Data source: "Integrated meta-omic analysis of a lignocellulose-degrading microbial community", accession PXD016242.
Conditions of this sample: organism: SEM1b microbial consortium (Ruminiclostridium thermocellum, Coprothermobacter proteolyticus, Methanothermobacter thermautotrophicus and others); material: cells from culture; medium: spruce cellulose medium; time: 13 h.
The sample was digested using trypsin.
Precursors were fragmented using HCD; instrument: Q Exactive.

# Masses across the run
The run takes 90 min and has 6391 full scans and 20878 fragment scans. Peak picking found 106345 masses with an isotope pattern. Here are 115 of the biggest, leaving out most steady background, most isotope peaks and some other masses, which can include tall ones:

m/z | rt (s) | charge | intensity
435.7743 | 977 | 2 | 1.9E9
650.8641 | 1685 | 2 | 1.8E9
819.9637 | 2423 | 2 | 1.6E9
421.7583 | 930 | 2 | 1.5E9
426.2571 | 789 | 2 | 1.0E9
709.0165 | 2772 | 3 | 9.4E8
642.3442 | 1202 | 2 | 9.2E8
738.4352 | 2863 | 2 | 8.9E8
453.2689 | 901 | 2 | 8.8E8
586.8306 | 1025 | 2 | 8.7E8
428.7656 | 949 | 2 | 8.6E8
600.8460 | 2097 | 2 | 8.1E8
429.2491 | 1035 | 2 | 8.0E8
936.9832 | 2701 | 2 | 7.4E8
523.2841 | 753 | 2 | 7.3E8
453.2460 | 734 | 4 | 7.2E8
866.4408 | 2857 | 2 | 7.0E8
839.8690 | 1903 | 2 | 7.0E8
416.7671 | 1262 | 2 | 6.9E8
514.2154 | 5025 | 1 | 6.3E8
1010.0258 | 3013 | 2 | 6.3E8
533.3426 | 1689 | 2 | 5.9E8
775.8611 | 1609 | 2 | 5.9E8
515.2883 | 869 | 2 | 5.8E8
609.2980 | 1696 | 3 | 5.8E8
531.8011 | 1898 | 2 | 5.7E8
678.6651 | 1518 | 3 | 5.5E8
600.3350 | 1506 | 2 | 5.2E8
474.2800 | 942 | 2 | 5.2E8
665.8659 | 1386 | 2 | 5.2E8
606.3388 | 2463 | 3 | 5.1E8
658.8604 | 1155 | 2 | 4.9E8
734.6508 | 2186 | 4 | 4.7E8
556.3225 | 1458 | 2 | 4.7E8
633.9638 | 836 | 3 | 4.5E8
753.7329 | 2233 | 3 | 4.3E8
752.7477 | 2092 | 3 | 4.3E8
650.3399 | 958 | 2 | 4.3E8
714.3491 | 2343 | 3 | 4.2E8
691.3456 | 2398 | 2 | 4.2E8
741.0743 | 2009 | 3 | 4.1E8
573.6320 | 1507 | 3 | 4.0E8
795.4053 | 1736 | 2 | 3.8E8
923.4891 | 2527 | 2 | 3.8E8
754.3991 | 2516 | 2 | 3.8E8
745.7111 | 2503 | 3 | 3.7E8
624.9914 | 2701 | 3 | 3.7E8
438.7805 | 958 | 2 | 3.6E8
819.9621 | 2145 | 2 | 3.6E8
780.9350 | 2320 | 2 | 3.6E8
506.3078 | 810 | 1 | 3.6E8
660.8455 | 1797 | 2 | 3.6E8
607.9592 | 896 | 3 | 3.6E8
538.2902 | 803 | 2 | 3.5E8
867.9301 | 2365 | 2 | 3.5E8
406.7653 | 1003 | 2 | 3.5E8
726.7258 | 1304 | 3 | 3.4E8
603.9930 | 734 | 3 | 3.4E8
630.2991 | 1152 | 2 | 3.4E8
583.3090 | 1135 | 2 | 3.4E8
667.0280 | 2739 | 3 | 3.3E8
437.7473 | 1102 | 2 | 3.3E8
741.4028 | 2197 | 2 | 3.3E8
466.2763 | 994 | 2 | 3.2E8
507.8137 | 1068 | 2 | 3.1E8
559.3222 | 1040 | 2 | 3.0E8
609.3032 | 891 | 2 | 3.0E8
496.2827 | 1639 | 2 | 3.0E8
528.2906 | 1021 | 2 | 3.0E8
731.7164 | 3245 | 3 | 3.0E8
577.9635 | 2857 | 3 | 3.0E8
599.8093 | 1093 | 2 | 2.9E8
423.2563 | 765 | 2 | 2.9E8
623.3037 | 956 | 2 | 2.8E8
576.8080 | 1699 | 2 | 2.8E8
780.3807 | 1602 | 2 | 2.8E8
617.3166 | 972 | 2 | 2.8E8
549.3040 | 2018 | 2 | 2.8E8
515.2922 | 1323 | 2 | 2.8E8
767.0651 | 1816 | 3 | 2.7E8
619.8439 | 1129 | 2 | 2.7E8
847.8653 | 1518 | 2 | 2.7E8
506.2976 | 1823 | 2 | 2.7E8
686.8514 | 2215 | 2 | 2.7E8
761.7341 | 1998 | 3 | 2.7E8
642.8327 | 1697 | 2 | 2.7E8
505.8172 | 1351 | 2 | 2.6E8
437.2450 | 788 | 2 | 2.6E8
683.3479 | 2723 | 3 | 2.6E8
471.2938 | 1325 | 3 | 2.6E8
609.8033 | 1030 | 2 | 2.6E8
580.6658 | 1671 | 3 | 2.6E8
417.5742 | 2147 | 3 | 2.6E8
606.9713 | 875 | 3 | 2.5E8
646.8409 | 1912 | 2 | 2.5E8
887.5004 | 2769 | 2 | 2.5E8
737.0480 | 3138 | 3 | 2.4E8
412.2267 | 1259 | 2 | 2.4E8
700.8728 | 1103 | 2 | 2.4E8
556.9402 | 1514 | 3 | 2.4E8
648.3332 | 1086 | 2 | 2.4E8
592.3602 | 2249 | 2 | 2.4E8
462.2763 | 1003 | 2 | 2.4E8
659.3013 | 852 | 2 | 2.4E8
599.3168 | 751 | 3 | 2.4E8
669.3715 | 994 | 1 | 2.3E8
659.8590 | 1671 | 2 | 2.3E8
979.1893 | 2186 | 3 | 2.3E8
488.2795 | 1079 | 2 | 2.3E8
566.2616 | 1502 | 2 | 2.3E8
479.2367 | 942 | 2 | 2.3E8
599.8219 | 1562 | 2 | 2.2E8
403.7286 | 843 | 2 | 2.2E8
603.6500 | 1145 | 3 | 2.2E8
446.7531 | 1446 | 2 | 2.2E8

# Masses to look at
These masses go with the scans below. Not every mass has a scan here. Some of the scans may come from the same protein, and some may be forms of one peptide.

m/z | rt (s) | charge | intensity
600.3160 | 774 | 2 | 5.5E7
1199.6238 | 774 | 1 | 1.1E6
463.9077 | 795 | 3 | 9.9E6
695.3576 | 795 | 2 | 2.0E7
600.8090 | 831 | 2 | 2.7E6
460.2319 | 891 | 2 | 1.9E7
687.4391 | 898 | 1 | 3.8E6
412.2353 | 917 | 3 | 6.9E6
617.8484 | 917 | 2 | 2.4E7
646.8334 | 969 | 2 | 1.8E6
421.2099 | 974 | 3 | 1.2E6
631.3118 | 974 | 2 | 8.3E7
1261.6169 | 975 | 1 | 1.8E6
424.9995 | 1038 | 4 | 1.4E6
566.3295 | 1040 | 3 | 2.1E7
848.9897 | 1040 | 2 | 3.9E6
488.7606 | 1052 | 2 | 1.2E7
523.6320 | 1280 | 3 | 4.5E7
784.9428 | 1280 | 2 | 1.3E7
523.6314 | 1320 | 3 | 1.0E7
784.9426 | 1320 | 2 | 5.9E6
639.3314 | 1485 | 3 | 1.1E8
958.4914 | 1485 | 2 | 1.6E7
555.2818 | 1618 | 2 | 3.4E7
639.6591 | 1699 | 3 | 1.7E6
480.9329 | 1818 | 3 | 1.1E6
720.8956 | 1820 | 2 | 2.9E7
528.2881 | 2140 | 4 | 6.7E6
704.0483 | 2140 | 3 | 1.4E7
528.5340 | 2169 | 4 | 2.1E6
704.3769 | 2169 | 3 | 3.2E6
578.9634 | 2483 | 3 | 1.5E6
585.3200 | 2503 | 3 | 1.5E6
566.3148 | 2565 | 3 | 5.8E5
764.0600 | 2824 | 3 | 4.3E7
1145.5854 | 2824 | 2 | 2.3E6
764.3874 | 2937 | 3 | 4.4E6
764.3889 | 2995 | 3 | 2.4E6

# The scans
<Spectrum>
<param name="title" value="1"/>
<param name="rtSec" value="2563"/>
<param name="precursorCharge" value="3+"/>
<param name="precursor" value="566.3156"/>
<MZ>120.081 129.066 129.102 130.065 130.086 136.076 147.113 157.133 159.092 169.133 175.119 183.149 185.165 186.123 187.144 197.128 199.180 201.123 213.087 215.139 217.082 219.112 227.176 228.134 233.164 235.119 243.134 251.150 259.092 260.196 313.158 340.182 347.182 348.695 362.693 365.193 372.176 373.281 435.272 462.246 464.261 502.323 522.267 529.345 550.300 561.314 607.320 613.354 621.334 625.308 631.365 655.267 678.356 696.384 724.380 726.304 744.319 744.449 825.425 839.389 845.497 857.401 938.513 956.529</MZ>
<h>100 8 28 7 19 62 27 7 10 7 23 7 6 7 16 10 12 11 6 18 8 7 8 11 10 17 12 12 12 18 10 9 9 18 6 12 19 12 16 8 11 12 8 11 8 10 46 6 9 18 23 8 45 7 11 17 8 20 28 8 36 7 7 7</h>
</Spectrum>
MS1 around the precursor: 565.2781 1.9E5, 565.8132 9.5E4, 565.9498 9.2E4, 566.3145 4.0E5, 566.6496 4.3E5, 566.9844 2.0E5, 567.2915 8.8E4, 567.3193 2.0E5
Peptide candidates:
#1 YPHLNVQTLEELLK, 0.99
Marked peaks: y1-H2O 129.102; y1-NH3 130.086; Y immonium 136.076; y1 147.113; y3²⁺ 187.144; y2 260.196; b5²⁺ 313.158; b6²⁺ 362.693; HLN internal 365.193; LEE internal 372.176; y3 373.281; PHLN internal 462.246; HLNV internal 464.261; y4 502.323; PHLNV internal 561.314; y5-H2O 613.354; b5 625.308; y5 631.365; a6 696.384; b6 724.380; y6 744.449; y7 845.497; y8-NH3 956.529

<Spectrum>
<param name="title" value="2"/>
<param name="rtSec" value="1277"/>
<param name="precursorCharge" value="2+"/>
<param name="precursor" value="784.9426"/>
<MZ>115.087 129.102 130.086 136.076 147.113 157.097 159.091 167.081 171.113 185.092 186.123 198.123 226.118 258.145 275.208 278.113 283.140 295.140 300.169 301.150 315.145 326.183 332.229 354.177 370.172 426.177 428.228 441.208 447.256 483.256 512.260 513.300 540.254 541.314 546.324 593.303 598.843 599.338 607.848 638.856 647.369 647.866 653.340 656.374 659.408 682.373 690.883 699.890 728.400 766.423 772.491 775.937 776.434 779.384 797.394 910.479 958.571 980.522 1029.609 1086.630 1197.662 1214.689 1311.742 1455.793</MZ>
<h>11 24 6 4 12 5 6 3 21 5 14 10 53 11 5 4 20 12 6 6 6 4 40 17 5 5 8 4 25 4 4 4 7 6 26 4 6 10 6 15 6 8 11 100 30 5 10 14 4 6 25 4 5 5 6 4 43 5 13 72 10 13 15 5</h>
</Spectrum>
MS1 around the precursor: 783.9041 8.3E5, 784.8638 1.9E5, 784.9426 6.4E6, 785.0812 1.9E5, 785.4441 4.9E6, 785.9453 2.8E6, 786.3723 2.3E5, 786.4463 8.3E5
Peptide candidates:
#1 IGSPQGAWIIVDGKK, 0.99
Marked peaks: y1-H2O 129.102; y1-NH3 130.086; y1 147.113; SP-CO internal 157.097; W immonium 159.091; SP-H2O internal 167.081; b2 171.113; SP internal 185.092; GK internal 186.123; PQ-CO internal 198.123; PQ internal 226.118; b3 258.145; y2 275.208; PQG internal 283.140; WI internal 300.169; DGK internal 301.150; GAW internal 315.145; y3 332.229; PQGA internal 354.177; GSPQ internal 370.172; GAWI internal 428.228; y4 447.256; b5 483.256; PQGAW internal 540.254; y5 546.324; b7-H2O 593.303; y11-H2O²⁺ 598.843; y11-NH3²⁺ 599.338; y11²⁺ 607.848; y12-H2O²⁺ 647.369; y12-NH3²⁺ 647.866; PQGAWI internal 653.340; y12²⁺ 656.374; y6 659.408; y13-H2O²⁺ 690.883; y13²⁺ 699.890; y14²⁺ 728.400; y7 772.491; precursor-H2O²⁺ 775.937; precursor-NH3²⁺ 776.434; b8-H2O 779.384; b8 797.394; b9 910.479; y8 958.571; y9 1029.609; y10 1086.630; y11-NH3 1197.662; y11 1214.689; y12 1311.742; y14 1455.793

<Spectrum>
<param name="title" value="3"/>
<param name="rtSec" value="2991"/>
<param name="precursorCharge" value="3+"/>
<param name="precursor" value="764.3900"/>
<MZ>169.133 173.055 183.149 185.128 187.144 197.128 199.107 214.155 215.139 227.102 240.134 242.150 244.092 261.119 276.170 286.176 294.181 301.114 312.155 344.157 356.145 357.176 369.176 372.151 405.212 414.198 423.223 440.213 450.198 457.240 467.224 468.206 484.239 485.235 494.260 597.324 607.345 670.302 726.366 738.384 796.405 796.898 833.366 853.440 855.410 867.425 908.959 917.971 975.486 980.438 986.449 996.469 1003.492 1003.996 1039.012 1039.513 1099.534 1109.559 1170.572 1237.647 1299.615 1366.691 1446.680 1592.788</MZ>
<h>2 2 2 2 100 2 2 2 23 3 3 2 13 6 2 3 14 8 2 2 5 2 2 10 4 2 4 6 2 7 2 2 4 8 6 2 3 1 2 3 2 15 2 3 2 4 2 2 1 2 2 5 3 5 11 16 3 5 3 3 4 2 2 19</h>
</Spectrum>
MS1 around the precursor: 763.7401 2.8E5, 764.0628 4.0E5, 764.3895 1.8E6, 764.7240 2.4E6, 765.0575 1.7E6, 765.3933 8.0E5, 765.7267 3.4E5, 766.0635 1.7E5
Peptide candidates:
#1 TIAGDQLPQ[+0.9840]EKLEEMLAEFK, 0.95
Marked peaks: GD internal 173.055; IA internal 185.128; a2 187.144; b2-H2O 197.128; PQ[+0.9840]-CO internal 199.107; QL-CO internal 214.155; b2 215.139; PQ[+0.9840] internal 227.102; QL internal 242.150; DQ internal 244.092; y2-H2O 276.170; b3 286.176; y2 294.181; GDQ internal 301.114; PQ[+0.9840]E internal 356.145; DQL internal 357.176; AGDQ internal 372.151; y3-H2O 405.212; GDQL internal 414.198; y3 423.223; b5-H2O 440.213; PQ[+0.9840]EK internal 484.239; y4 494.260; PQ[+0.9840]EKL internal 597.324; y5 607.345; PQ[+0.9840]EKLE internal 726.366; y6 738.384; y13²⁺ 796.898; y14²⁺ 853.440; y7 867.425; y15-NH3²⁺ 908.959; y8 996.469; y17²⁺ 1003.492; y17²⁺+i 1003.996; y18²⁺ 1039.012; y18²⁺+i 1039.513; y9 1109.559; y10 1237.647; y11 1366.691; y13 1592.788

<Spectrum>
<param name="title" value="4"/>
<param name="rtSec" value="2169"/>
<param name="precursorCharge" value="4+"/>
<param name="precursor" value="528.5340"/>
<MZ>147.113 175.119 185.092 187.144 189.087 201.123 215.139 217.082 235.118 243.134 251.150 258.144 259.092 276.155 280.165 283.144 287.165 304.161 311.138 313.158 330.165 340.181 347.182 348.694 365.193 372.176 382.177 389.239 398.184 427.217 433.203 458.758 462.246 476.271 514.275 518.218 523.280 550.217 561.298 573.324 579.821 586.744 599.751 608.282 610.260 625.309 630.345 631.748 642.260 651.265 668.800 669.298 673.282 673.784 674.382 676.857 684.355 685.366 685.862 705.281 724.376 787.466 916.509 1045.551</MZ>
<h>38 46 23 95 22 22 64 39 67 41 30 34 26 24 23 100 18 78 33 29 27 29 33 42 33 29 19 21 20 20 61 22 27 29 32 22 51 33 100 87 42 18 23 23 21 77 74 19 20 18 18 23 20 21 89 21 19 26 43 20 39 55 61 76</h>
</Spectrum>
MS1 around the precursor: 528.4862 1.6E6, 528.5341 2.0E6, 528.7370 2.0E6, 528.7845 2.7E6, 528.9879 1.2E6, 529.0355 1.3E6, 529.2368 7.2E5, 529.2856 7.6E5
Compared with scan 1, the neutral mass is about 414.18 Da heavier. The peaks in common include that scan's b5, b5²⁺ and b6. Shifted by that mass: that scan's y1 to 561.298 (y4 here), y2 to 674.382 (y5 here), y3 to 787.466 (y6 here), y4 to 916.509 (y7 here), y5 to 1045.551 (y8 here).
Peptide candidates:
#1 YPHLNVQTLEELLKQ[+0.9840]ER, 0.99
Marked peaks: y1 175.119; TL-CO internal 187.144; TL internal 215.139; PH internal 235.118; LE internal 243.134; HL internal 251.150; KQ[+0.9840] internal 258.144; EE internal 259.092; y2 304.161; b5²⁺ 313.158; HLN internal 365.193; LEE internal 372.176; b3 398.184; y3 433.203; y7²⁺ 458.758; PHLN internal 462.246; y8-H2O²⁺ 514.275; y8²⁺ 523.280; y4 561.298; y9²⁺ 579.821; b5-NH3 608.282; b5 625.309; y10²⁺ 630.345; y5 674.382; y11-H2O²⁺ 685.366; y11-NH3²⁺ 685.862; b6 724.376; y6 787.466; y7 916.509; y8 1045.551

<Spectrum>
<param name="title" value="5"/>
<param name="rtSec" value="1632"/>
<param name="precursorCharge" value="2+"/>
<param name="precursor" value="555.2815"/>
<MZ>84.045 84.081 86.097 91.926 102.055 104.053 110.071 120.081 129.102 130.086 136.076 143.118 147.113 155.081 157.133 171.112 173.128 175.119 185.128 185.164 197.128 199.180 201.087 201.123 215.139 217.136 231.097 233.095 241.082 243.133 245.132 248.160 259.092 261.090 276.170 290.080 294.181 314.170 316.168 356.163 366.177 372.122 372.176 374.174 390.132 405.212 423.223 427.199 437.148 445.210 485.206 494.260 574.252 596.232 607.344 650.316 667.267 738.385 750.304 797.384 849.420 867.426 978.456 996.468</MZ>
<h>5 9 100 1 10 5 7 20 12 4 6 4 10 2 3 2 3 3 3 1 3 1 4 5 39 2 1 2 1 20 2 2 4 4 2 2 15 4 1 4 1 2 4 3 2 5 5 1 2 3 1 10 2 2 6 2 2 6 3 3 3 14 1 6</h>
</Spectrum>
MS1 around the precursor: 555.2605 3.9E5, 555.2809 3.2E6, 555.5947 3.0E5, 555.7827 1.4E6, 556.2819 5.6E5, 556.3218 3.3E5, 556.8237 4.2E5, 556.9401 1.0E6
Compared with scan 3, the neutral mass is about 1181.60 Da lighter. The peaks in common include that scan's y2, y3, y4, y5, y6, y7 and y8.
Peptide candidates:
#1 LEEMLAEFK, 0.99
Marked peaks: E-H2O immonium 84.045; K-NH3 immonium 84.081; L/I immonium 86.097; E immonium 102.055; M immonium 104.053; F immonium 120.081; y1-H2O 129.102; y1-NH3 130.086; y1 147.113; LA-CO internal 157.133; LA internal 185.128; AE internal 201.087; a2 215.139; ML-CO internal 217.136; EE-CO internal 231.097; EM-CO internal 233.095; EE-H2O internal 241.082; b2 243.133; ML internal 245.132; EE internal 259.092; EM internal 261.090; y2-H2O 276.170; y2 294.181; LAE internal 314.170; MLA internal 316.168; EML-H2O internal 356.163; EEM-H2O internal 372.122; b3 372.176; EML internal 374.174; EEM internal 390.132; y3-H2O 405.212; y3 423.223; EMLA internal 445.210; b4-H2O 485.206; y4 494.260; y5 607.344; y6 738.385; y7-H2O 849.420; y7 867.426; y8-H2O 978.456; y8 996.468

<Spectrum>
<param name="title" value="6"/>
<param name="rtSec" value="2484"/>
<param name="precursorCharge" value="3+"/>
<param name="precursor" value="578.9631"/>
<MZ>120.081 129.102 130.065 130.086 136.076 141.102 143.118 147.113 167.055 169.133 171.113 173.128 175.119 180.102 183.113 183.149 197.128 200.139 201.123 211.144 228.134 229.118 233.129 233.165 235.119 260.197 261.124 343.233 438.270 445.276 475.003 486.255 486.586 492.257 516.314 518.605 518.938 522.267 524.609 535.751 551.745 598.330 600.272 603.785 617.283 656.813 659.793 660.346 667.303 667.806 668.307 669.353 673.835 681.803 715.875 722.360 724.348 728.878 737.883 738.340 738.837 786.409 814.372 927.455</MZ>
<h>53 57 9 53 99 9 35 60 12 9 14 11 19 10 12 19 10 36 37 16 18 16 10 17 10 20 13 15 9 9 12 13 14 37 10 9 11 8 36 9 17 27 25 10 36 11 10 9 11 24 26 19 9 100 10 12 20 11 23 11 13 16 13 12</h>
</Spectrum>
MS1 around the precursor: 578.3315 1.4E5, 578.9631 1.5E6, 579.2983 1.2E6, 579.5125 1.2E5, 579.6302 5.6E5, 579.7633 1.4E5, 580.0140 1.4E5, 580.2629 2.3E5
Peptide candidates:
#1 YPHLNVQTLEELLK and a calcium ion in place of two protons (+37.947 Da), position not fixed by the fragments, 0.90
Marked peaks: y1-H2O 129.102; y1-NH3 130.086; Y immonium 136.076; y1 147.113; a2 233.129; y2 260.197; b2 261.124; y12³⁺ 492.257; y13³⁺ 524.609; b10²⁺ 617.283; y11-H2O²⁺ 660.346; y11²⁺ 669.353; b11²⁺ 681.803; y12-H2O²⁺ 728.878; y12²⁺ 737.883; b12²⁺ 738.340; b12²⁺+i 738.837; y13²⁺ 786.409

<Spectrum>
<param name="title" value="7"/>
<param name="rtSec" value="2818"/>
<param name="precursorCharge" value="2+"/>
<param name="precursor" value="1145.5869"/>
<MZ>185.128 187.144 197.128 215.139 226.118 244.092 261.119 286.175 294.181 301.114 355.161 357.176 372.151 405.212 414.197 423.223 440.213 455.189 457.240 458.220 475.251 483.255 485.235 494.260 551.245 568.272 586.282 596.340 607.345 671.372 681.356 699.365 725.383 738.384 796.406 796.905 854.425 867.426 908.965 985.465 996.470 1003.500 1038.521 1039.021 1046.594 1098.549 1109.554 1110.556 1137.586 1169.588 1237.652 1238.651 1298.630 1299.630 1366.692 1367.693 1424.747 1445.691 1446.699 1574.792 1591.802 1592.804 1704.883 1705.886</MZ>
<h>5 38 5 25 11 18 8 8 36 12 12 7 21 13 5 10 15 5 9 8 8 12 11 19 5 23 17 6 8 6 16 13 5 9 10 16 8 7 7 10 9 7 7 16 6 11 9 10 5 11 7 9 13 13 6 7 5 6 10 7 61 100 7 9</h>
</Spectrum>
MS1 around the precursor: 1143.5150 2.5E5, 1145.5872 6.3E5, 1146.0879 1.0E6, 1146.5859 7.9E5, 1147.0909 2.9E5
Against scan 3, the neutral mass is about 0.99 Da lighter. Shared peaks include scan 3's y4, y5, y6, y7, y8, y9, y10 and y11. Moved by the same mass, divided by the ion's charge: scan 3's y13 to 1591.802, y18²⁺ to 1038.521.
Peptide candidates:
#1 TIAGDQLPQEKLEEMLAEFK, 0.99
Marked peaks: IA internal 185.128; a2 187.144; b2-H2O 197.128; b2 215.139; PQ internal 226.118; DQ internal 244.092; b3 286.175; y2 294.181; GDQ internal 301.114; PQE internal 355.161; DQL internal 357.176; AGDQ internal 372.151; y3-H2O 405.212; GDQL internal 414.197; y3 423.223; b5-H2O 440.213; b5 458.220; PQEK internal 483.255; y4 494.260; b6-H2O 568.272; b6 586.282; PQEKL internal 596.340; y5 607.345; a7 671.372; b7-H2O 681.356; b7 699.365; PQEKLE internal 725.383; y6 738.384; y7 867.426; y8 996.470; y18²⁺ 1038.521; y9 1109.554; y9+i 1110.556; y10 1237.652; y10+i 1238.651; y11 1366.692; y11+i 1367.693; y13 1591.802; y13+i 1592.804; y14 1704.883; y14+i 1705.886

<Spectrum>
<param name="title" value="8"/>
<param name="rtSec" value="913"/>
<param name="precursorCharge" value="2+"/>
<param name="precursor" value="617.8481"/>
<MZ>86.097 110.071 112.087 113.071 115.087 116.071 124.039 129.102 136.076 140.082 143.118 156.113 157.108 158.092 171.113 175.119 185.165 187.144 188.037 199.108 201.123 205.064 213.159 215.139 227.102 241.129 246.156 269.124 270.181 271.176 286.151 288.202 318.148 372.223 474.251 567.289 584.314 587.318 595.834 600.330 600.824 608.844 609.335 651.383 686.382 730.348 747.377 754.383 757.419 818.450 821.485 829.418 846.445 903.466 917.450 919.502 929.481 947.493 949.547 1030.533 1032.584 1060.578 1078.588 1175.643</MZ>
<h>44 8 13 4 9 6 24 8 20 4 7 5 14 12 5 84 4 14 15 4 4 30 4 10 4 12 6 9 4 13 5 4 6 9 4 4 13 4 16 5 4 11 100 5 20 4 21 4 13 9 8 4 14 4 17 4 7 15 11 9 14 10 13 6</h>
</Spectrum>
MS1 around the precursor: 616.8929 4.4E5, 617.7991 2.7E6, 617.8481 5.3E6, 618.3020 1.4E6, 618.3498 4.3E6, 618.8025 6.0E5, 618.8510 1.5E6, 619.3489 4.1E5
Peptide candidates:
#1 REQGLYVTIR, 0.99
Marked peaks: L/I immonium 86.097; R-NH3 immonium 112.087; Y immonium 136.076; GL-CO internal 143.118; y1-H2O 157.108; y1-NH3 158.092; GL internal 171.113; y1 175.119; TI-CO internal 187.144; VT internal 201.123; TI internal 215.139; b2-NH3 269.124; y2-NH3 271.176; b2 286.151; y2 288.202; y3-NH3 372.223; b8²⁺ 474.251; b5-NH3 567.289; b5 584.314; precursor-H2O²⁺ 608.844; precursor-NH3²⁺ 609.335; y5 651.383; b6-NH3 730.348; b6 747.377; a7 818.450; y7 821.485; b7-NH3 829.418; b7 846.445; a8 919.502; b8-H2O 929.481; b8 947.493; y8 949.547; a9 1032.584; b9 1060.578; y9 1078.588
Likely interfering peptide: GM[+15.9949]IC[+57.0215]APITEAR (2+, m/z 617.80): b2 205.064; y2 246.156; b3 318.148; y6 686.382; y7 757.419; y8 917.450; y9 1030.533

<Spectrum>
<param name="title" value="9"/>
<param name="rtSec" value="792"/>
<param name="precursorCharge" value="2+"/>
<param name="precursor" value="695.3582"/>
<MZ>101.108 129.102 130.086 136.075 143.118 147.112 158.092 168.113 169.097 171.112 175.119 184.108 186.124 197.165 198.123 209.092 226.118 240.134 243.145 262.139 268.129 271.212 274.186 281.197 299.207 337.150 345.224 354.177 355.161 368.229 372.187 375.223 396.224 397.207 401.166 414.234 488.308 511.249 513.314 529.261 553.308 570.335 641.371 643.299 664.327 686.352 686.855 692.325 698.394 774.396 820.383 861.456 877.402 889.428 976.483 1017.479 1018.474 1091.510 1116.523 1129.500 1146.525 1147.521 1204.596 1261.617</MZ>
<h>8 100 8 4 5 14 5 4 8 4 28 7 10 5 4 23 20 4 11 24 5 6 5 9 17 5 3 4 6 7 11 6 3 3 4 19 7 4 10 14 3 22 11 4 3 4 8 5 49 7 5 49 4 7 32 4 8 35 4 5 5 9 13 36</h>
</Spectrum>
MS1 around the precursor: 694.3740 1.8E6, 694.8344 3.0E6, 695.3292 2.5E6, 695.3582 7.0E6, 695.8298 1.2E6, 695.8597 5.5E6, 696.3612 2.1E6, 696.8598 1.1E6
Peptide candidates:
#1 KGIDDYGAGPAAVR, 0.99
Marked peaks: a1 101.108; Y immonium 136.075; GI-CO internal 143.118; y1-NH3 158.092; b2-H2O 168.113; b2-NH3 169.097; GI internal 171.112; y1 175.119; b2 186.124; AGP internal 226.118; PAA internal 240.134; a3 271.212; y2 274.186; b3-H2O 281.197; b3 299.207; y3 345.224; b4-H2O 396.224; b4-NH3 397.207; GIDD internal 401.166; b4 414.234; b5-H2O 511.249; y5 513.314; b5 529.261; y6-NH3 553.308; y6 570.335; y7 641.371; a6 664.327; precursor-H2O²⁺ 686.352; b6 692.325; y8 698.394; b8 820.383; y9 861.456; b9 877.402; y10 976.483; y11 1091.510; b12 1116.523; y12 1204.596; y13 1261.617

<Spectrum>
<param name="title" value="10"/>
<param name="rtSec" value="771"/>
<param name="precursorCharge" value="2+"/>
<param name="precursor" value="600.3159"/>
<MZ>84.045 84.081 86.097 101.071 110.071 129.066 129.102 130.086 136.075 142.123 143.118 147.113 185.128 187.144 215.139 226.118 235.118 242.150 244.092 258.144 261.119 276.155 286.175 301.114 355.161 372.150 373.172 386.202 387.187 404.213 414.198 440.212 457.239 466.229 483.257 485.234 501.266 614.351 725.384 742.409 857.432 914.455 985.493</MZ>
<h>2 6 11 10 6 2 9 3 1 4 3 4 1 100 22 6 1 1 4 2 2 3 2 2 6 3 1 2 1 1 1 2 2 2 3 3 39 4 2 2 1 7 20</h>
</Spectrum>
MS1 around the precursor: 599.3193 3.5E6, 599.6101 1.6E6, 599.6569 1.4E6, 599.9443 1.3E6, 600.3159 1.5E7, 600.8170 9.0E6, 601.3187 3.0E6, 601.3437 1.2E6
Relative to scan 7, the neutral mass is about 1090.54 Da lighter. Shared peaks include that scan's b2 and b3. Shifted by that mass: scan 7's y10 to 147.113 (y1 here), y11 to 276.155 (y2 here), y13 to 501.266 (y4 here), y14 to 614.351 (y5 here).
Peptide candidates:
#1 TIAGDQLPQEK, 0.99
Marked peaks: E-H2O immonium 84.045; K-NH3 immonium 84.081; L/I immonium 86.097; Q immonium 101.071; AG internal 129.066; y1-H2O 129.102; y1-NH3 130.086; y1 147.113; IA internal 185.128; a2 187.144; b2 215.139; PQ internal 226.118; QL internal 242.150; DQ internal 244.092; y2-H2O 258.144; y2 276.155; b3 286.175; GDQ internal 301.114; PQE internal 355.161; AGDQ internal 372.150; y3-H2O 386.202; y3-NH3 387.187; y3 404.213; GDQL internal 414.198; b5-H2O 440.212; y4-H2O 483.257; y4 501.266; y5 614.351; y6-NH3 725.384; y6 742.409; y7 857.432; y8 914.455; y9 985.493

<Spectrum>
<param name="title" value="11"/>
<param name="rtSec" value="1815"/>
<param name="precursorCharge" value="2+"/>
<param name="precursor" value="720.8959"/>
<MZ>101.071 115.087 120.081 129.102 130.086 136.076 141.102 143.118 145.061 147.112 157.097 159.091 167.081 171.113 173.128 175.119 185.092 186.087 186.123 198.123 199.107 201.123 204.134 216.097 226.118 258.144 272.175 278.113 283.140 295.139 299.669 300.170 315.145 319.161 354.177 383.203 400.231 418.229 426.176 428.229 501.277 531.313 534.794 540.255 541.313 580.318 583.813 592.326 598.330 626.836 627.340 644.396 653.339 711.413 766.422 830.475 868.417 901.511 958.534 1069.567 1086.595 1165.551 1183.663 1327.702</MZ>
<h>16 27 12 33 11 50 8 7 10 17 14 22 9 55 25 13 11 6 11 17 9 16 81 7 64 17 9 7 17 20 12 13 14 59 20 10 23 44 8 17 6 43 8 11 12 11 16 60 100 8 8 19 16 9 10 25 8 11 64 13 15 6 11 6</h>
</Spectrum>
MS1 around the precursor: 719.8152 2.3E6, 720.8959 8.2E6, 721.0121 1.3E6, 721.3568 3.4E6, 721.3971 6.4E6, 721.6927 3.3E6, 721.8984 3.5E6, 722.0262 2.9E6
Against scan 2, this peptide measures about 128.09 Da lighter. Recurring here: scan 2's b2, b3 and y1. Shifted by that mass: that scan's y3 to 204.134 (y2 here), y4 to 319.161 (y3 here), y5 to 418.229 (y4 here), y6 to 531.313 (y5 here), y7 to 644.396 (y6 here).
Peptide candidates:
#1 IGSPQGAWIIVDGK, 0.99
Marked peaks: Q immonium 101.071; y1-H2O 129.102; y1-NH3 130.086; a2 143.118; GS internal 145.061; y1 147.112; SP-CO internal 157.097; W immonium 159.091; SP-H2O internal 167.081; b2 171.113; SP internal 185.092; QG internal 186.087; y2-H2O 186.123; PQ-CO internal 198.123; y2 204.134; PQ internal 226.118; b3 258.144; WI-CO internal 272.175; PQG internal 283.140; WI internal 300.170; GAW internal 315.145; y3 319.161; PQGA internal 354.177; y4 418.229; GAWI internal 428.229; y5 531.313; y10-H2O²⁺ 534.794; PQGAW internal 540.255; y11-NH3²⁺ 583.813; y11²⁺ 592.326; y12-H2O²⁺ 626.836; y12-H2O²⁺+i 627.340; y6 644.396; PQGAWI internal 653.339; y7 830.475; y8 901.511; y9 958.534; y10-NH3 1069.567; y10 1086.595; y13 1327.702

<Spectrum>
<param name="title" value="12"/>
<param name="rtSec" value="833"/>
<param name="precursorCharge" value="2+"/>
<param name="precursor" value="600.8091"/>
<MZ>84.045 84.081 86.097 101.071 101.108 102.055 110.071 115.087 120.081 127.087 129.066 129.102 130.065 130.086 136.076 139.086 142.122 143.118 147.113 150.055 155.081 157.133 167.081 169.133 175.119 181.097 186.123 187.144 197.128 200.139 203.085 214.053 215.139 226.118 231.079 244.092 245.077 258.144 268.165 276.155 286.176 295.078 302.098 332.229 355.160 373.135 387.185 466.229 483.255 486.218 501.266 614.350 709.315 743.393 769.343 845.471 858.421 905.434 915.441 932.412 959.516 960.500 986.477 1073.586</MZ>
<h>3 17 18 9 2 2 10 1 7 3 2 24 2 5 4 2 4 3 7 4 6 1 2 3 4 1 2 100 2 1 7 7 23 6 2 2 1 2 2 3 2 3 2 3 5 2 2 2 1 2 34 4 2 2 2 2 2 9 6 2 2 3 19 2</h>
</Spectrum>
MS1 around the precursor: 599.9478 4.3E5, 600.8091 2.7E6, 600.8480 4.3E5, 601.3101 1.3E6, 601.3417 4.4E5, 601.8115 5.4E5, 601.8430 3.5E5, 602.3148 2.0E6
Compared with scan 10, this peptide measures about 0.99 Da heavier. The peaks in common include scan 10's b2, b3, y1, y2, y4 and y5. Shifted by that mass: that scan's y6 to 743.393, y7 to 858.421, y8 to 915.441, y9 to 986.477.
Peptide candidates:
#1 TIAGDQ[+0.9840]LPQEK, 0.99
Marked peaks: E-H2O immonium 84.045; K-NH3 immonium 84.081; L/I immonium 86.097; Q immonium 101.071; K immonium 101.108; E immonium 102.055; AG internal 129.066; y1-H2O 129.102; y1-NH3 130.086; y1 147.113; a2 187.144; b2-H2O 197.128; b2 215.139; PQ internal 226.118; AGD internal 244.092; DQ[+0.9840] internal 245.077; y2-H2O 258.144; b3-H2O 268.165; y2 276.155; b3 286.176; GDQ[+0.9840] internal 302.098; PQE internal 355.160; AGDQ[+0.9840] internal 373.135; y3-NH3 387.185; y4-H2O 483.255; y4 501.266; y5 614.350; y6 743.393; y7 858.421; y8 915.441; y9 986.477

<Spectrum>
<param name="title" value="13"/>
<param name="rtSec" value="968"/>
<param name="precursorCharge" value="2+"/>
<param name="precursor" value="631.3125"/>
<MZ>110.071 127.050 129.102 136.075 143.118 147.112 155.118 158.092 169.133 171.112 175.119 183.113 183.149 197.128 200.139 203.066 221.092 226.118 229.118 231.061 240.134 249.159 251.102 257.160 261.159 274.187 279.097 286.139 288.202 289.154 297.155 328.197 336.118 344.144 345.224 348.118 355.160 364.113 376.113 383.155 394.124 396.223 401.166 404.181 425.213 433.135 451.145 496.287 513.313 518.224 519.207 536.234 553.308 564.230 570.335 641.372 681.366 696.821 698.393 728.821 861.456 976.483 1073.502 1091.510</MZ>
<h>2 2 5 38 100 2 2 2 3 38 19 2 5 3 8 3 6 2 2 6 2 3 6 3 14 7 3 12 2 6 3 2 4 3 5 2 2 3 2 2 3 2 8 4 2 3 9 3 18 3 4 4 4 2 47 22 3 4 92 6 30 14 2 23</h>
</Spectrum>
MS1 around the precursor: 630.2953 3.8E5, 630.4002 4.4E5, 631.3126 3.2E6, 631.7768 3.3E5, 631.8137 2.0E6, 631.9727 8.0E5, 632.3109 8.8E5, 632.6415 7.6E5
Compared with scan 9, the neutral mass is about 128.09 Da lighter. The peaks in common include scan 9's y3, y5, y6, y7, y8, y9, y10 and y11. Moved by the same mass: scan 9's b3 to 171.112 (b2 here), b4 to 286.139 (b3 here), b5 to 401.166 (b4 here), b6 to 564.230 (b5 here).
Peptide candidates:
#1 GIDDYGAGPAAVR, 0.99
Marked peaks: Y immonium 136.075; a2 143.118; y1-NH3 158.092; b2 171.112; y1 175.119; DD-CO internal 203.066; YG internal 221.092; AGP internal 226.118; ID internal 229.118; DD internal 231.061; PAA internal 240.134; DY-CO internal 251.102; y2-NH3 257.160; y2 274.187; DY internal 279.097; b3 286.139; AGPA internal 297.155; y3-NH3 328.197; DYG internal 336.118; IDD internal 344.144; y3 345.224; b4-H2O 383.155; DDY internal 394.124; b4 401.166; DDYG internal 451.145; y5-NH3 496.287; y5 513.313; a5 536.234; y6-NH3 553.308; b5 564.230; y6 570.335; y7 641.372; y8-NH3 681.366; y8 698.393; y9 861.456; y10 976.483; y11-H2O 1073.502; y11 1091.510

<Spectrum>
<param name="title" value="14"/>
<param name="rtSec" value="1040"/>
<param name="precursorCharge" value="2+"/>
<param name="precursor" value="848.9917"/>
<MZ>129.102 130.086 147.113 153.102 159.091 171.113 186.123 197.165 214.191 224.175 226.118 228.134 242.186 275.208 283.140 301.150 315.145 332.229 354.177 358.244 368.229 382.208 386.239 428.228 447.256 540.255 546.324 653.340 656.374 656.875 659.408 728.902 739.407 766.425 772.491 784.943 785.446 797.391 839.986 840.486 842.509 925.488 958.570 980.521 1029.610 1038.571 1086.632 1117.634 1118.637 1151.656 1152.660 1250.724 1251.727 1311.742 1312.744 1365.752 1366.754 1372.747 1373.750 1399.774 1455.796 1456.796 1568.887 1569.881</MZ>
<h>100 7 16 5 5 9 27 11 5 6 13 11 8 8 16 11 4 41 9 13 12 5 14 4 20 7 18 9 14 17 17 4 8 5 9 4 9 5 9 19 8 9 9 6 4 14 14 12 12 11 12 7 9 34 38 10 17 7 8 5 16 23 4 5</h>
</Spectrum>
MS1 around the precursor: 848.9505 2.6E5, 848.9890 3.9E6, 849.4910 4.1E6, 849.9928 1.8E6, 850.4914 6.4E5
Compared with scan 2, the neutral mass is about 128.10 Da heavier. Shared peaks include that scan's y6, y7, y8, y9, y10, y12, y12²⁺ and y14. Moved by the same mass: that scan's b3 to 386.239 (b4 here), b8 to 925.488 (b9 here), b9 to 1038.571 (b10 here).
Peptide candidates:
#1 KIGSPQGAWIIVDGKK, 0.99
Marked peaks: y1-H2O 129.102; y1-NH3 130.086; y1 147.113; W immonium 159.091; IG internal 171.113; GK internal 186.123; a2 214.191; b2-H2O 224.175; PQ internal 226.118; b2 242.186; y2 275.208; PQG internal 283.140; DGK internal 301.150; GAW internal 315.145; y3 332.229; PQGA internal 354.177; a4 358.244; b4-H2O 368.229; b4 386.239; GAWI internal 428.228; y4 447.256; PQGAW internal 540.255; y5 546.324; PQGAWI internal 653.340; y12²⁺ 656.374; y12²⁺+i 656.875; y6 659.408; b8 739.407; y7 772.491; y15²⁺ 784.943; precursor-H2O²⁺ 839.986; b9 925.488; y8 958.570; y9 1029.610; b10 1038.571; y10 1086.632; b11 1151.656; b11+i 1152.660; b12 1250.724; b12+i 1251.727; y12 1311.742; y12+i 1312.744; b13 1365.752; b13+i 1366.754; y14 1455.796; y14+i 1456.796; y15 1568.887; y15+i 1569.881

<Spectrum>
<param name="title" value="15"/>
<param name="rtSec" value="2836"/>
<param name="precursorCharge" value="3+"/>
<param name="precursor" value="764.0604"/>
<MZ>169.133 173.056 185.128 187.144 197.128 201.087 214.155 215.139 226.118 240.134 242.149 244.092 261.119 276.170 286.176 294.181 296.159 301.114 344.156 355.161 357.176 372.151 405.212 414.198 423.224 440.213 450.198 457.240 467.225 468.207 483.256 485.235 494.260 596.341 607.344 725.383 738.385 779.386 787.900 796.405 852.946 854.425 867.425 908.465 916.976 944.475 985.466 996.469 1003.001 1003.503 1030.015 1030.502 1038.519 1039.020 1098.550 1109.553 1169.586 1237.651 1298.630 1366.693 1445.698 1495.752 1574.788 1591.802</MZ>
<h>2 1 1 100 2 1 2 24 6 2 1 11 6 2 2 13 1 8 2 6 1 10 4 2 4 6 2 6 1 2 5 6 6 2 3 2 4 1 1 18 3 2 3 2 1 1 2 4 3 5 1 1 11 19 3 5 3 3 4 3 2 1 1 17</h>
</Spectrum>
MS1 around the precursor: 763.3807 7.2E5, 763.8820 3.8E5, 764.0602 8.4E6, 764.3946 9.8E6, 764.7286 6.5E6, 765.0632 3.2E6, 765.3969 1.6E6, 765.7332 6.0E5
The same neutral mass as scan 7, at another charge and at about the same time. Recurring here: scan 7's y6, y7, y8, y9, y10, y11, y13 and y18²⁺.
Peptide candidates:
#1 TIAGDQLPQEKLEEMLAEFK, 0.99
Marked peaks: GD internal 173.056; IA internal 185.128; a2 187.144; b2-H2O 197.128; AE internal 201.087; QL-CO internal 214.155; b2 215.139; PQ internal 226.118; QL internal 242.149; DQ internal 244.092; y2-H2O 276.170; b3 286.176; y2 294.181; GDQ internal 301.114; PQE internal 355.161; DQL internal 357.176; AGDQ internal 372.151; y3-H2O 405.212; GDQL internal 414.198; y3 423.224; b5-H2O 440.213; PQEK internal 483.256; y4 494.260; PQEKL internal 596.341; y5 607.344; PQEKLE internal 725.383; y6 738.385; b8-NH3 779.386; y14²⁺ 852.946; y7 867.425; y15-NH3²⁺ 908.465; y15²⁺ 916.976; y8 996.469; y17²⁺ 1003.001; y17²⁺+i 1003.503; y18²⁺ 1038.519; y18²⁺+i 1039.020; y9 1109.553; y10 1237.651; y11 1366.693; y13-NH3 1574.788; y13 1591.802

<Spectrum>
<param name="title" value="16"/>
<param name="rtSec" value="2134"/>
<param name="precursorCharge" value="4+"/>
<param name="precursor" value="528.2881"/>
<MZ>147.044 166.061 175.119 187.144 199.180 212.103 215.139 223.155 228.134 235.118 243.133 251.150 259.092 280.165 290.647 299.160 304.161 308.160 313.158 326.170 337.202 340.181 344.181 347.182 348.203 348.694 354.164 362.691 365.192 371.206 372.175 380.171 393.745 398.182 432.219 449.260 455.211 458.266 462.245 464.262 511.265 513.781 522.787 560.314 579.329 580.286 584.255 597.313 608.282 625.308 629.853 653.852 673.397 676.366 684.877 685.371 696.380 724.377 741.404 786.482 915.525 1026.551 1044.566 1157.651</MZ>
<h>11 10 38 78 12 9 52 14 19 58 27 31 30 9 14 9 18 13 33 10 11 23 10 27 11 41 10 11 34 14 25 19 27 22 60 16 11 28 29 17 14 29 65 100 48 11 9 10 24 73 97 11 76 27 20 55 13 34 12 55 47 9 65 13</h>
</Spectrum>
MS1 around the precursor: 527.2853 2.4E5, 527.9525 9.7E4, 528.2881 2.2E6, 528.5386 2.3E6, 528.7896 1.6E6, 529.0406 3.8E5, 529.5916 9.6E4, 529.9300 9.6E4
Compared with scan 4, the neutral mass is about 0.98 Da lighter. Shared peaks include scan 4's b3, b5, b5²⁺, b6, y1 and y2. Shifted by that mass: scan 4's y3 to 432.219, y4 to 560.314, y5 to 673.397, y6 to 786.482, y7 to 915.525.
Peptide candidates:
#1 YPHLNVQTLEELLKQER, 0.99
Marked peaks: y1 175.119; TL-CO internal 187.144; TL internal 215.139; HL-CO internal 223.155; LN internal 228.134; PH internal 235.118; LE internal 243.133; HL internal 251.150; EE internal 259.092; y2 304.161; b5²⁺ 313.158; TLE-H2O internal 326.170; y5²⁺ 337.202; TLE internal 344.181; PHL internal 348.203; LEE-H2O internal 354.164; b6²⁺ 362.691; HLN internal 365.192; LEE internal 372.175; b3-H2O 380.171; y6²⁺ 393.745; b3 398.182; y3 432.219; y7-H2O²⁺ 449.260; y7²⁺ 458.266; PHLN internal 462.245; HLNV internal 464.262; b4 511.265; y8-H2O²⁺ 513.781; y8²⁺ 522.787; y4 560.314; y9²⁺ 579.329; a5 597.313; b5-NH3 608.282; b5 625.308; y10²⁺ 629.853; y5 673.397; y11-H2O²⁺ 684.877; y11-NH3²⁺ 685.371; a6 696.380; b6 724.377; y6 786.482; y7 915.525; y8-H2O 1026.551; y8 1044.566; y9 1157.651

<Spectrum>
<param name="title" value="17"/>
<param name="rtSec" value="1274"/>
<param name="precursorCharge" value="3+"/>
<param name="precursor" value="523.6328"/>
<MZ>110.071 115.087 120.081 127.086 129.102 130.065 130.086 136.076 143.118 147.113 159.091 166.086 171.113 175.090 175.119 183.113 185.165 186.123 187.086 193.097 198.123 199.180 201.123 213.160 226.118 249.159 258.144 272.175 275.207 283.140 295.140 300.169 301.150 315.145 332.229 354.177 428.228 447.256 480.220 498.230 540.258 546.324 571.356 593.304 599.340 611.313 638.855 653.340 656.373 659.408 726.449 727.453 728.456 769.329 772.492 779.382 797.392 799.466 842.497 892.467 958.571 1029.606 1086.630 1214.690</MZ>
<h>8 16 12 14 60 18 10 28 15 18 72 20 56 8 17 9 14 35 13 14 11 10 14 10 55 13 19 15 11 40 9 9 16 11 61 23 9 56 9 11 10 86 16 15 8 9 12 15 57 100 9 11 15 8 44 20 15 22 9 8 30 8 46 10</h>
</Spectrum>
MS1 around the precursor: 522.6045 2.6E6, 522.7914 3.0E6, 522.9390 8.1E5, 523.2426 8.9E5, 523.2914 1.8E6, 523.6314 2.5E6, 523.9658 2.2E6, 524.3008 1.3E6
The same neutral mass as scan 2, at another charge and at about the same time. Recurring here: that scan's y5, y6, y7, y8, y9, y10, y11 and y12²⁺.
Peptide candidates:
#1 IGSPQGAWIIVDGKK, 0.99
Marked peaks: y1-H2O 129.102; y1-NH3 130.086; a2 143.118; y1 147.113; W immonium 159.091; b2 171.113; IV-CO internal 185.165; GK internal 186.123; PQ-CO internal 198.123; IV internal 213.160; PQ internal 226.118; b3 258.144; WI-CO internal 272.175; y2 275.207; PQG internal 283.140; WI internal 300.169; DGK internal 301.150; GAW internal 315.145; y3 332.229; PQGA internal 354.177; GAWI internal 428.228; y4 447.256; PQGAW internal 540.258; y5 546.324; b7-H2O 593.304; y11-NH3²⁺ 599.340; b7 611.313; PQGAWI internal 653.340; y12²⁺ 656.373; y6 659.408; y7 772.492; b8-H2O 779.382; b8 797.392; b9-H2O 892.467; y8 958.571; y9 1029.606; y10 1086.630; y11 1214.690

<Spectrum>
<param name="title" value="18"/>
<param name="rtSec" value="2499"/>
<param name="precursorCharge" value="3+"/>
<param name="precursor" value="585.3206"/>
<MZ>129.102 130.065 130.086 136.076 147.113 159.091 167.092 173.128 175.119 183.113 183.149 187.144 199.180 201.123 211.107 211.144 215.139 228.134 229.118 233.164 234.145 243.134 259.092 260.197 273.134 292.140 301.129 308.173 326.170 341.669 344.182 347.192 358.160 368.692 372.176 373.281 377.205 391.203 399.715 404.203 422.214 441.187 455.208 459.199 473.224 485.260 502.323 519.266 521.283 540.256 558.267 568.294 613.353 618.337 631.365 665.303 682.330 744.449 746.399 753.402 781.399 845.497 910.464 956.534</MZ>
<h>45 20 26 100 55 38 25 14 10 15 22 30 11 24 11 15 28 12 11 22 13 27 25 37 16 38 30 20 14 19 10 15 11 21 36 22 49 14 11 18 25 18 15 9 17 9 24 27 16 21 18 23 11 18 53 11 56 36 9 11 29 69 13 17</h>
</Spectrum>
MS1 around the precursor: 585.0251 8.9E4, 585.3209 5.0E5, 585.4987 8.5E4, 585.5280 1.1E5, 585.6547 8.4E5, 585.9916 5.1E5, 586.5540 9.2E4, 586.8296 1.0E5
Against scan 1, this peptide measures about 57.01 Da heavier. The peaks in common include scan 1's y1, y2, y3, y3²⁺, y4, y5, y6 and y7. Moved by the same mass, divided by the ion's charge: that scan's b5 to 682.330, b5²⁺ to 341.669, b6 to 781.399, b6²⁺ to 391.203.
Peptide candidates:
#1 YPH[+57.0215]LNVQTLEELLK, 0.70
Marked peaks: y1-H2O 129.102; y1-NH3 130.086; Y immonium 136.076; y1 147.113; y3²⁺ 187.144; TL internal 215.139; LN internal 228.134; LE internal 243.134; EE internal 259.092; y2 260.197; PH[+57.0215] internal 292.140; H[+57.0215]L internal 308.173; TLE-H2O internal 326.170; b5²⁺ 341.669; TLE internal 344.182; LEE internal 372.176; y3 373.281; b6²⁺ 391.203; H[+57.0215]LN internal 422.214; b3 455.208; TLEE internal 473.224; LEEL internal 485.260; y4 502.323; PH[+57.0215]LN internal 519.266; H[+57.0215]LNV internal 521.283; y5-H2O 613.353; PH[+57.0215]LNV internal 618.337; y5 631.365; b5-NH3 665.303; b5 682.330; y6 744.449; a6 753.402; b6 781.399; y7 845.497; y8-NH3 956.534

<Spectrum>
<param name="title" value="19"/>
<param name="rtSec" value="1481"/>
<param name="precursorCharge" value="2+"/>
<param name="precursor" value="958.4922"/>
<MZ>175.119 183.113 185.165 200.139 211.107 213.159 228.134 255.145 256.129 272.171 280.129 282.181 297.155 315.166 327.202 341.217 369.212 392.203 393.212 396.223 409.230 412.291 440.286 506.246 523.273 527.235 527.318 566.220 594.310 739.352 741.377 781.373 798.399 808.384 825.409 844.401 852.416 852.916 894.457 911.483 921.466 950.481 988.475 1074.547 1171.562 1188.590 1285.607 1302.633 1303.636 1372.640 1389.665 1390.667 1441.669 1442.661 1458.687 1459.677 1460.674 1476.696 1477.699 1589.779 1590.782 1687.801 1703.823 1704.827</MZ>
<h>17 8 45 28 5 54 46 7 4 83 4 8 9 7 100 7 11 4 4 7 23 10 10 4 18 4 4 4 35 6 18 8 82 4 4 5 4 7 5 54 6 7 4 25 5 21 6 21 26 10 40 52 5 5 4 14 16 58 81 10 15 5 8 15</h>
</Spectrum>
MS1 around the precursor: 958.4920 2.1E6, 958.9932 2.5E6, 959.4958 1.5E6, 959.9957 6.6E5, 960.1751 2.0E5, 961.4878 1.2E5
Peptide candidates:
#1 VLNLSSNNYLGFANHPR, 0.85
#2 VINLSSNNYLGFANHPR, 0.15
Mass alone cannot separate the I and L versions.
Marked peaks (top candidate): y1 175.119; a2 185.165; LN-CO internal 200.139; b2 213.159; LN internal 228.134; y2-NH3 255.145; y2 272.171; NLS-H2O internal 297.155; NLS internal 315.166; b3 327.202; LNL internal 341.217; y3-NH3 392.203; y3 409.230; a4 412.291; b4 440.286; y4-NH3 506.246; y4 523.273; b5 527.318; y5 594.310; y6 741.377; y7-NH3 781.373; y7 798.399; b8-NH3 825.409; y15²⁺ 852.416; y15²⁺+i 852.916; y8-NH3 894.457; y8 911.483; b9-NH3 988.475; y9 1074.547; y10-NH3 1171.562; y10 1188.590; y11-NH3 1285.607; y11 1302.633; y11+i 1303.636; y12-NH3 1372.640; y12 1389.665; y12+i 1390.667; y13-H2O 1458.687; y13-NH3 1459.677; y13-NH3+i 1460.674; y13 1476.696; y13+i 1477.699; y14 1589.779; y14+i 1590.782; y15 1703.823; y15+i 1704.827

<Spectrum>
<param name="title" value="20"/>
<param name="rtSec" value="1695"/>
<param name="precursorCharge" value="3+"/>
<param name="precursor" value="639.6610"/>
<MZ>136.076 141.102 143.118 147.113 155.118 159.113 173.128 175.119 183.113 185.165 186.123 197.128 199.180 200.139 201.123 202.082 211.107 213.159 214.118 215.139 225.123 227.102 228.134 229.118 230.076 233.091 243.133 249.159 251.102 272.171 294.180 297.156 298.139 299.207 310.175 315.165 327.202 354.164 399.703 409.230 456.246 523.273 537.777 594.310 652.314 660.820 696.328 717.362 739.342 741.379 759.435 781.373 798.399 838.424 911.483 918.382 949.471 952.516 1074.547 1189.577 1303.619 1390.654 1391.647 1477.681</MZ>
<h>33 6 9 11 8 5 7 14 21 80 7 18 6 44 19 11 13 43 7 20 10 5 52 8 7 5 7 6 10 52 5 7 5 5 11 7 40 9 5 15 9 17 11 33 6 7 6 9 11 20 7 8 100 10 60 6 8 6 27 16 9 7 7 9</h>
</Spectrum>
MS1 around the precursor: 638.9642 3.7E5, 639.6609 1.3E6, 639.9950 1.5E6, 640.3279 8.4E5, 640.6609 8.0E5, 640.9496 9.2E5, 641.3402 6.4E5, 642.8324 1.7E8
Against scan 19, this peptide measures about 0.99 Da heavier. Recurring here: that scan's y2, y3, y4, y5, y6, y7, y8 and y9. Shifted by that mass: scan 19's y10 to 1189.577, y11 to 1303.619, y12 to 1390.654, y13 to 1477.681.
Peptide candidates:
#1 VLNLSSNN[+0.9840]YLGFANHPR, 0.85
#2 VINLSSNN[+0.9840]YLGFANHPR, 0.05
Mass alone cannot separate the I and L versions.
Marked peaks (top candidate): Y immonium 136.076; LS-CO internal 173.128; y1 175.119; LS-H2O internal 183.113; a2 185.165; LN-CO internal 200.139; LS internal 201.123; SN internal 202.082; b2 213.159; LN internal 228.134; NN[+0.9840] internal 230.076; y2 272.171; NLS-H2O internal 297.156; a3 299.207; b3-NH3 310.175; NLS internal 315.165; b3 327.202; y7²⁺ 399.703; y3 409.230; y8²⁺ 456.246; y4 523.273; y9²⁺ 537.777; y5 594.310; y11²⁺ 652.314; y13²⁺ 739.342; y6 741.379; y7-NH3 781.373; y7 798.399; y8 911.483; y9 1074.547; y10 1189.577; y11 1303.619; y12 1390.654; y12+i 1391.647; y13 1477.681

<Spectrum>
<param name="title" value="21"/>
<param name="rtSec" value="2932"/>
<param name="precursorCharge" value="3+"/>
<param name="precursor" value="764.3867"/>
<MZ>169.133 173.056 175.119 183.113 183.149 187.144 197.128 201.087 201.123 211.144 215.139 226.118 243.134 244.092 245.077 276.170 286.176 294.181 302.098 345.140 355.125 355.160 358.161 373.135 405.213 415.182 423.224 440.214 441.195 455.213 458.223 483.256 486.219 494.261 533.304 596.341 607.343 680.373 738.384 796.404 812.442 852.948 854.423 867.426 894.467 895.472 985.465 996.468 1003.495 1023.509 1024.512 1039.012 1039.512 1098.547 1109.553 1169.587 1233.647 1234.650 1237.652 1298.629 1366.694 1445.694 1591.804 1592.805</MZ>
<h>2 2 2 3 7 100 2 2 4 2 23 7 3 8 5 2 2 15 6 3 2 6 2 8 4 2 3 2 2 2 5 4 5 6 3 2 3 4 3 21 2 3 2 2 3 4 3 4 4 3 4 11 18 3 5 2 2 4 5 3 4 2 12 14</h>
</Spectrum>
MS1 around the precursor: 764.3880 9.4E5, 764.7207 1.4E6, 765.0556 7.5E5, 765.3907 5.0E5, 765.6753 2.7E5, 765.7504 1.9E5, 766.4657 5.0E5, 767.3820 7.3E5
The same precursor as scan 3. A modification may sit on another residue here, which would move the fragments between the two sites. The peaks in common include that scan's y6, y7, y8, y9, y10, y11, y17²⁺ and y18²⁺.
Peptide candidates:
#1 TIAGDQ[+0.9840]LPQEKLEEMLAEFK, 0.99
Marked peaks: GD internal 173.056; LP-CO internal 183.149; a2 187.144; b2-H2O 197.128; AE internal 201.087; LP internal 211.144; b2 215.139; PQ internal 226.118; Q[+0.9840]L internal 243.134; AGD internal 244.092; DQ[+0.9840] internal 245.077; y2-H2O 276.170; b3 286.176; y2 294.181; GDQ[+0.9840] internal 302.098; PQE internal 355.160; DQ[+0.9840]L internal 358.161; AGDQ[+0.9840] internal 373.135; y3-H2O 405.213; GDQ[+0.9840]L internal 415.182; y3 423.224; b5-H2O 440.214; DQ[+0.9840]LP internal 455.213; b5 458.223; PQEK internal 483.256; y4 494.261; PQEKL internal 596.341; y5 607.343; y6 738.384; y13²⁺ 796.404; y14²⁺ 852.948; y7 867.426; y8 996.468; y17²⁺ 1003.495; y18²⁺ 1039.012; y18²⁺+i 1039.512; y9 1109.553; y10 1237.652; y11 1366.694; y13 1591.804; y13+i 1592.805

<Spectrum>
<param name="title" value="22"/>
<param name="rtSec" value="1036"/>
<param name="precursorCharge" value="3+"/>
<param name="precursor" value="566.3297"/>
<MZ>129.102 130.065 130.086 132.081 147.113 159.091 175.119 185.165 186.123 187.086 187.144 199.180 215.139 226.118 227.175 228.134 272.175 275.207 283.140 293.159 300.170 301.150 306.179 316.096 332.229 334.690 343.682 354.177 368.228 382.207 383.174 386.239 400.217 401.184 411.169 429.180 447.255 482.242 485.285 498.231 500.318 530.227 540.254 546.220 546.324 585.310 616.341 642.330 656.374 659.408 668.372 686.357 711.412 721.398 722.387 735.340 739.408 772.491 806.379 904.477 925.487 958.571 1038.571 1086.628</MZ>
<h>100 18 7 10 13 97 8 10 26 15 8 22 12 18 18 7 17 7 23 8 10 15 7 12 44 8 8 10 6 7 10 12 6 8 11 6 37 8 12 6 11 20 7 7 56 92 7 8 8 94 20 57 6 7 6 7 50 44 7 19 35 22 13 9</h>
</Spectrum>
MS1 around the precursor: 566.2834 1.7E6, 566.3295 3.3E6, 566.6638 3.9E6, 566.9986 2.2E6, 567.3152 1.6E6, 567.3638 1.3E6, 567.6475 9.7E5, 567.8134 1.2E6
Same neutral mass as scan 14, in a different charge state and at about the same time. Shared peaks include that scan's y3, y4, y5, y6, y7, y8, y10 and y12²⁺.
Peptide candidates:
#1 KIGSPQGAWIIVDGKK, 0.99
Marked peaks: y1-H2O 129.102; y1-NH3 130.086; y1 147.113; W immonium 159.091; GK internal 186.123; II-CO internal 199.180; PQ internal 226.118; II internal 227.175; WI-CO internal 272.175; y2 275.207; PQG internal 283.140; WI internal 300.170; DGK internal 301.150; b6²⁺ 306.179; y3 332.229; b7²⁺ 334.690; PQGA internal 354.177; b4-H2O 368.228; b4 386.239; VDGK internal 400.217; y4 447.255; PQGAW internal 540.254; y5 546.324; y12²⁺ 656.374; y6 659.408; b7 668.372; a8 711.412; b8-H2O 721.398; b8-NH3 722.387; b8 739.408; y7 772.491; b9 925.487; y8 958.571; b10 1038.571; y10 1086.628

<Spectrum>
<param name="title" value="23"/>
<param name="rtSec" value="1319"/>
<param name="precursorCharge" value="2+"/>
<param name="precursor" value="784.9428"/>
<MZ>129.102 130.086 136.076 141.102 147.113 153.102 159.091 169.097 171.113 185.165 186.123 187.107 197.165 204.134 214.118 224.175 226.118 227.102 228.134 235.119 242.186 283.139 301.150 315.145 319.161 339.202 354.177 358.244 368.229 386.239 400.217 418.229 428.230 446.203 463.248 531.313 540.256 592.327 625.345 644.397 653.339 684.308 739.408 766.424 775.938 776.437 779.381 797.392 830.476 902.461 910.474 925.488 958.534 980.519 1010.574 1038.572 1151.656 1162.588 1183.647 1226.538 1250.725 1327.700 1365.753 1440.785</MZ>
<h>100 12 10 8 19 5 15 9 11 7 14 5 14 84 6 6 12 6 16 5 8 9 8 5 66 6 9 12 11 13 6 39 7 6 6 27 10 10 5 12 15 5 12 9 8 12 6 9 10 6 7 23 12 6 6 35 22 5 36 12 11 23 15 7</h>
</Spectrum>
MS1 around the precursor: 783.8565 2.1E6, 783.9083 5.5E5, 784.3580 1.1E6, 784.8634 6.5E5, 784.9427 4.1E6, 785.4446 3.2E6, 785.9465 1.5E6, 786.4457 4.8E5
Relative to scan 11, this peptide measures about 128.09 Da heavier. Shared peaks include that scan's y3, y4, y5, y6, y7, y9, y11²⁺ and y13. Shifted by that mass: scan 11's b3 to 386.239 (b4 here).
Peptide candidates:
#1 KIGSPQGAWIIVDGK, 0.99
Marked peaks: y1-H2O 129.102; y1-NH3 130.086; y1 147.113; W immonium 159.091; IG internal 171.113; y2-H2O 186.123; y2-NH3 187.107; y2 204.134; b2-H2O 224.175; PQ internal 226.118; b2 242.186; PQG internal 283.139; y3-H2O 301.150; GAW internal 315.145; y3 319.161; PQGA internal 354.177; a4 358.244; b4-H2O 368.229; b4 386.239; y4-H2O 400.217; y4 418.229; GAWI internal 428.230; b9²⁺ 463.248; y5 531.313; PQGAW internal 540.256; y11²⁺ 592.327; y6 644.397; PQGAWI internal 653.339; b8 739.408; precursor-H2O²⁺ 775.938; precursor-H2O²⁺+i 776.437; y7 830.476; b9 925.488; y9 958.534; a10 1010.574; b10 1038.572; b11 1151.656; y11 1183.647; b12 1250.725; y13 1327.700; b13 1365.753; y14 1440.785

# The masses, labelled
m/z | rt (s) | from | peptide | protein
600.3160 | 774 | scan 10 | TIAGDQLPQEK | COPRO5265_1289
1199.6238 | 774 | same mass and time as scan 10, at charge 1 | TIAGDQLPQEK | COPRO5265_1289
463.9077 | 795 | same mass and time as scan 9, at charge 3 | KGIDDYGAGPAAVR | COPRO5265_1289
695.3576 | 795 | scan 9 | KGIDDYGAGPAAVR | COPRO5265_1289
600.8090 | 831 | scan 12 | TIAGDQ[+0.9840]LPQEK | COPRO5265_1289
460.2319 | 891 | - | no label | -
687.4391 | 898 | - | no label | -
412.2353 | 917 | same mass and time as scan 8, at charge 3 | REQGLYVTIR | COPRO5265_1289
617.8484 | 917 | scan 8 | REQGLYVTIR | COPRO5265_1289
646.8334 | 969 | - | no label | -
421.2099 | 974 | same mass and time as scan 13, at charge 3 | GIDDYGAGPAAVR | COPRO5265_1289
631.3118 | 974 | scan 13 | GIDDYGAGPAAVR | COPRO5265_1289
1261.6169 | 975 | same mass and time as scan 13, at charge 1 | GIDDYGAGPAAVR | COPRO5265_1289
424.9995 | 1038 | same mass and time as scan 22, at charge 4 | KIGSPQGAWIIVDGKK | COPRO5265_1289
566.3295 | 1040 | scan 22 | KIGSPQGAWIIVDGKK | COPRO5265_1289
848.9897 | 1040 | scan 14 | KIGSPQGAWIIVDGKK | COPRO5265_1289
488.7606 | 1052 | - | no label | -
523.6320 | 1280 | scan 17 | IGSPQGAWIIVDGKK | COPRO5265_1289
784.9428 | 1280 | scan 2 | IGSPQGAWIIVDGKK | COPRO5265_1289
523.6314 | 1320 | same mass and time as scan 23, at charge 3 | KIGSPQGAWIIVDGK | COPRO5265_1289
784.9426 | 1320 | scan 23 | KIGSPQGAWIIVDGK | COPRO5265_1289
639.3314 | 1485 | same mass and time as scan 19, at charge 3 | VLNLSSNNYLGFANHPR | COPRO5265_1289
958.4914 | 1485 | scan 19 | VLNLSSNNYLGFANHPR | COPRO5265_1289
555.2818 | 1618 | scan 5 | LEEMLAEFK | COPRO5265_1289
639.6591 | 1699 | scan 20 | VLNLSSNN[+0.9840]YLGFANHPR | COPRO5265_1289
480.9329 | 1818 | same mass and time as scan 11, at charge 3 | IGSPQGAWIIVDGK | COPRO5265_1289
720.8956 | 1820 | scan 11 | IGSPQGAWIIVDGK | COPRO5265_1289
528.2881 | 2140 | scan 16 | YPHLNVQTLEELLKQER | COPRO5265_1289
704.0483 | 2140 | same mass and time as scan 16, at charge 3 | YPHLNVQTLEELLKQER | COPRO5265_1289
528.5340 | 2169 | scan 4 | YPHLNVQTLEELLKQ[+0.9840]ER | COPRO5265_1289
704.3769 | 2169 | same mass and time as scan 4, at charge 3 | YPHLNVQTLEELLKQ[+0.9840]ER | COPRO5265_1289
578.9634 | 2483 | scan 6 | YPHLNVQTLEELLK with a calcium ion in place of two protons (+37.947 Da); the site is not settled | COPRO5265_1289
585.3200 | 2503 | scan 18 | YPH[+57.0215]LNVQTLEELLK (uncertain) | COPRO5265_1289, if the peptide is right
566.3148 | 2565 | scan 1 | YPHLNVQTLEELLK | COPRO5265_1289
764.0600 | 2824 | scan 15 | TIAGDQLPQEKLEEMLAEFK | COPRO5265_1289
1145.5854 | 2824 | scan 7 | TIAGDQLPQEKLEEMLAEFK | COPRO5265_1289
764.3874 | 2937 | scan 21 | TIAGDQ[+0.9840]LPQEKLEEMLAEFK | COPRO5265_1289
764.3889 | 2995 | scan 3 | TIAGDQLPQ[+0.9840]EKLEEMLAEFK | COPRO5265_1289

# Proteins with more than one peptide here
- Scans 1, 2, 3, 4, 5, 6, 7, 8, 9, 10, 11, 12, 13, 14, 15, 16, 17, 19, 20, 21, 22 and 23: 13 peptides of 8-amino-7-oxononanoate synthase (COPRO5265_1289, B5Y9Z4, Coprothermobacter proteolyticus). These scans cover residues 14-56, 63-96 and 149-165 of its 393 residues. Scan 18 may belong here too.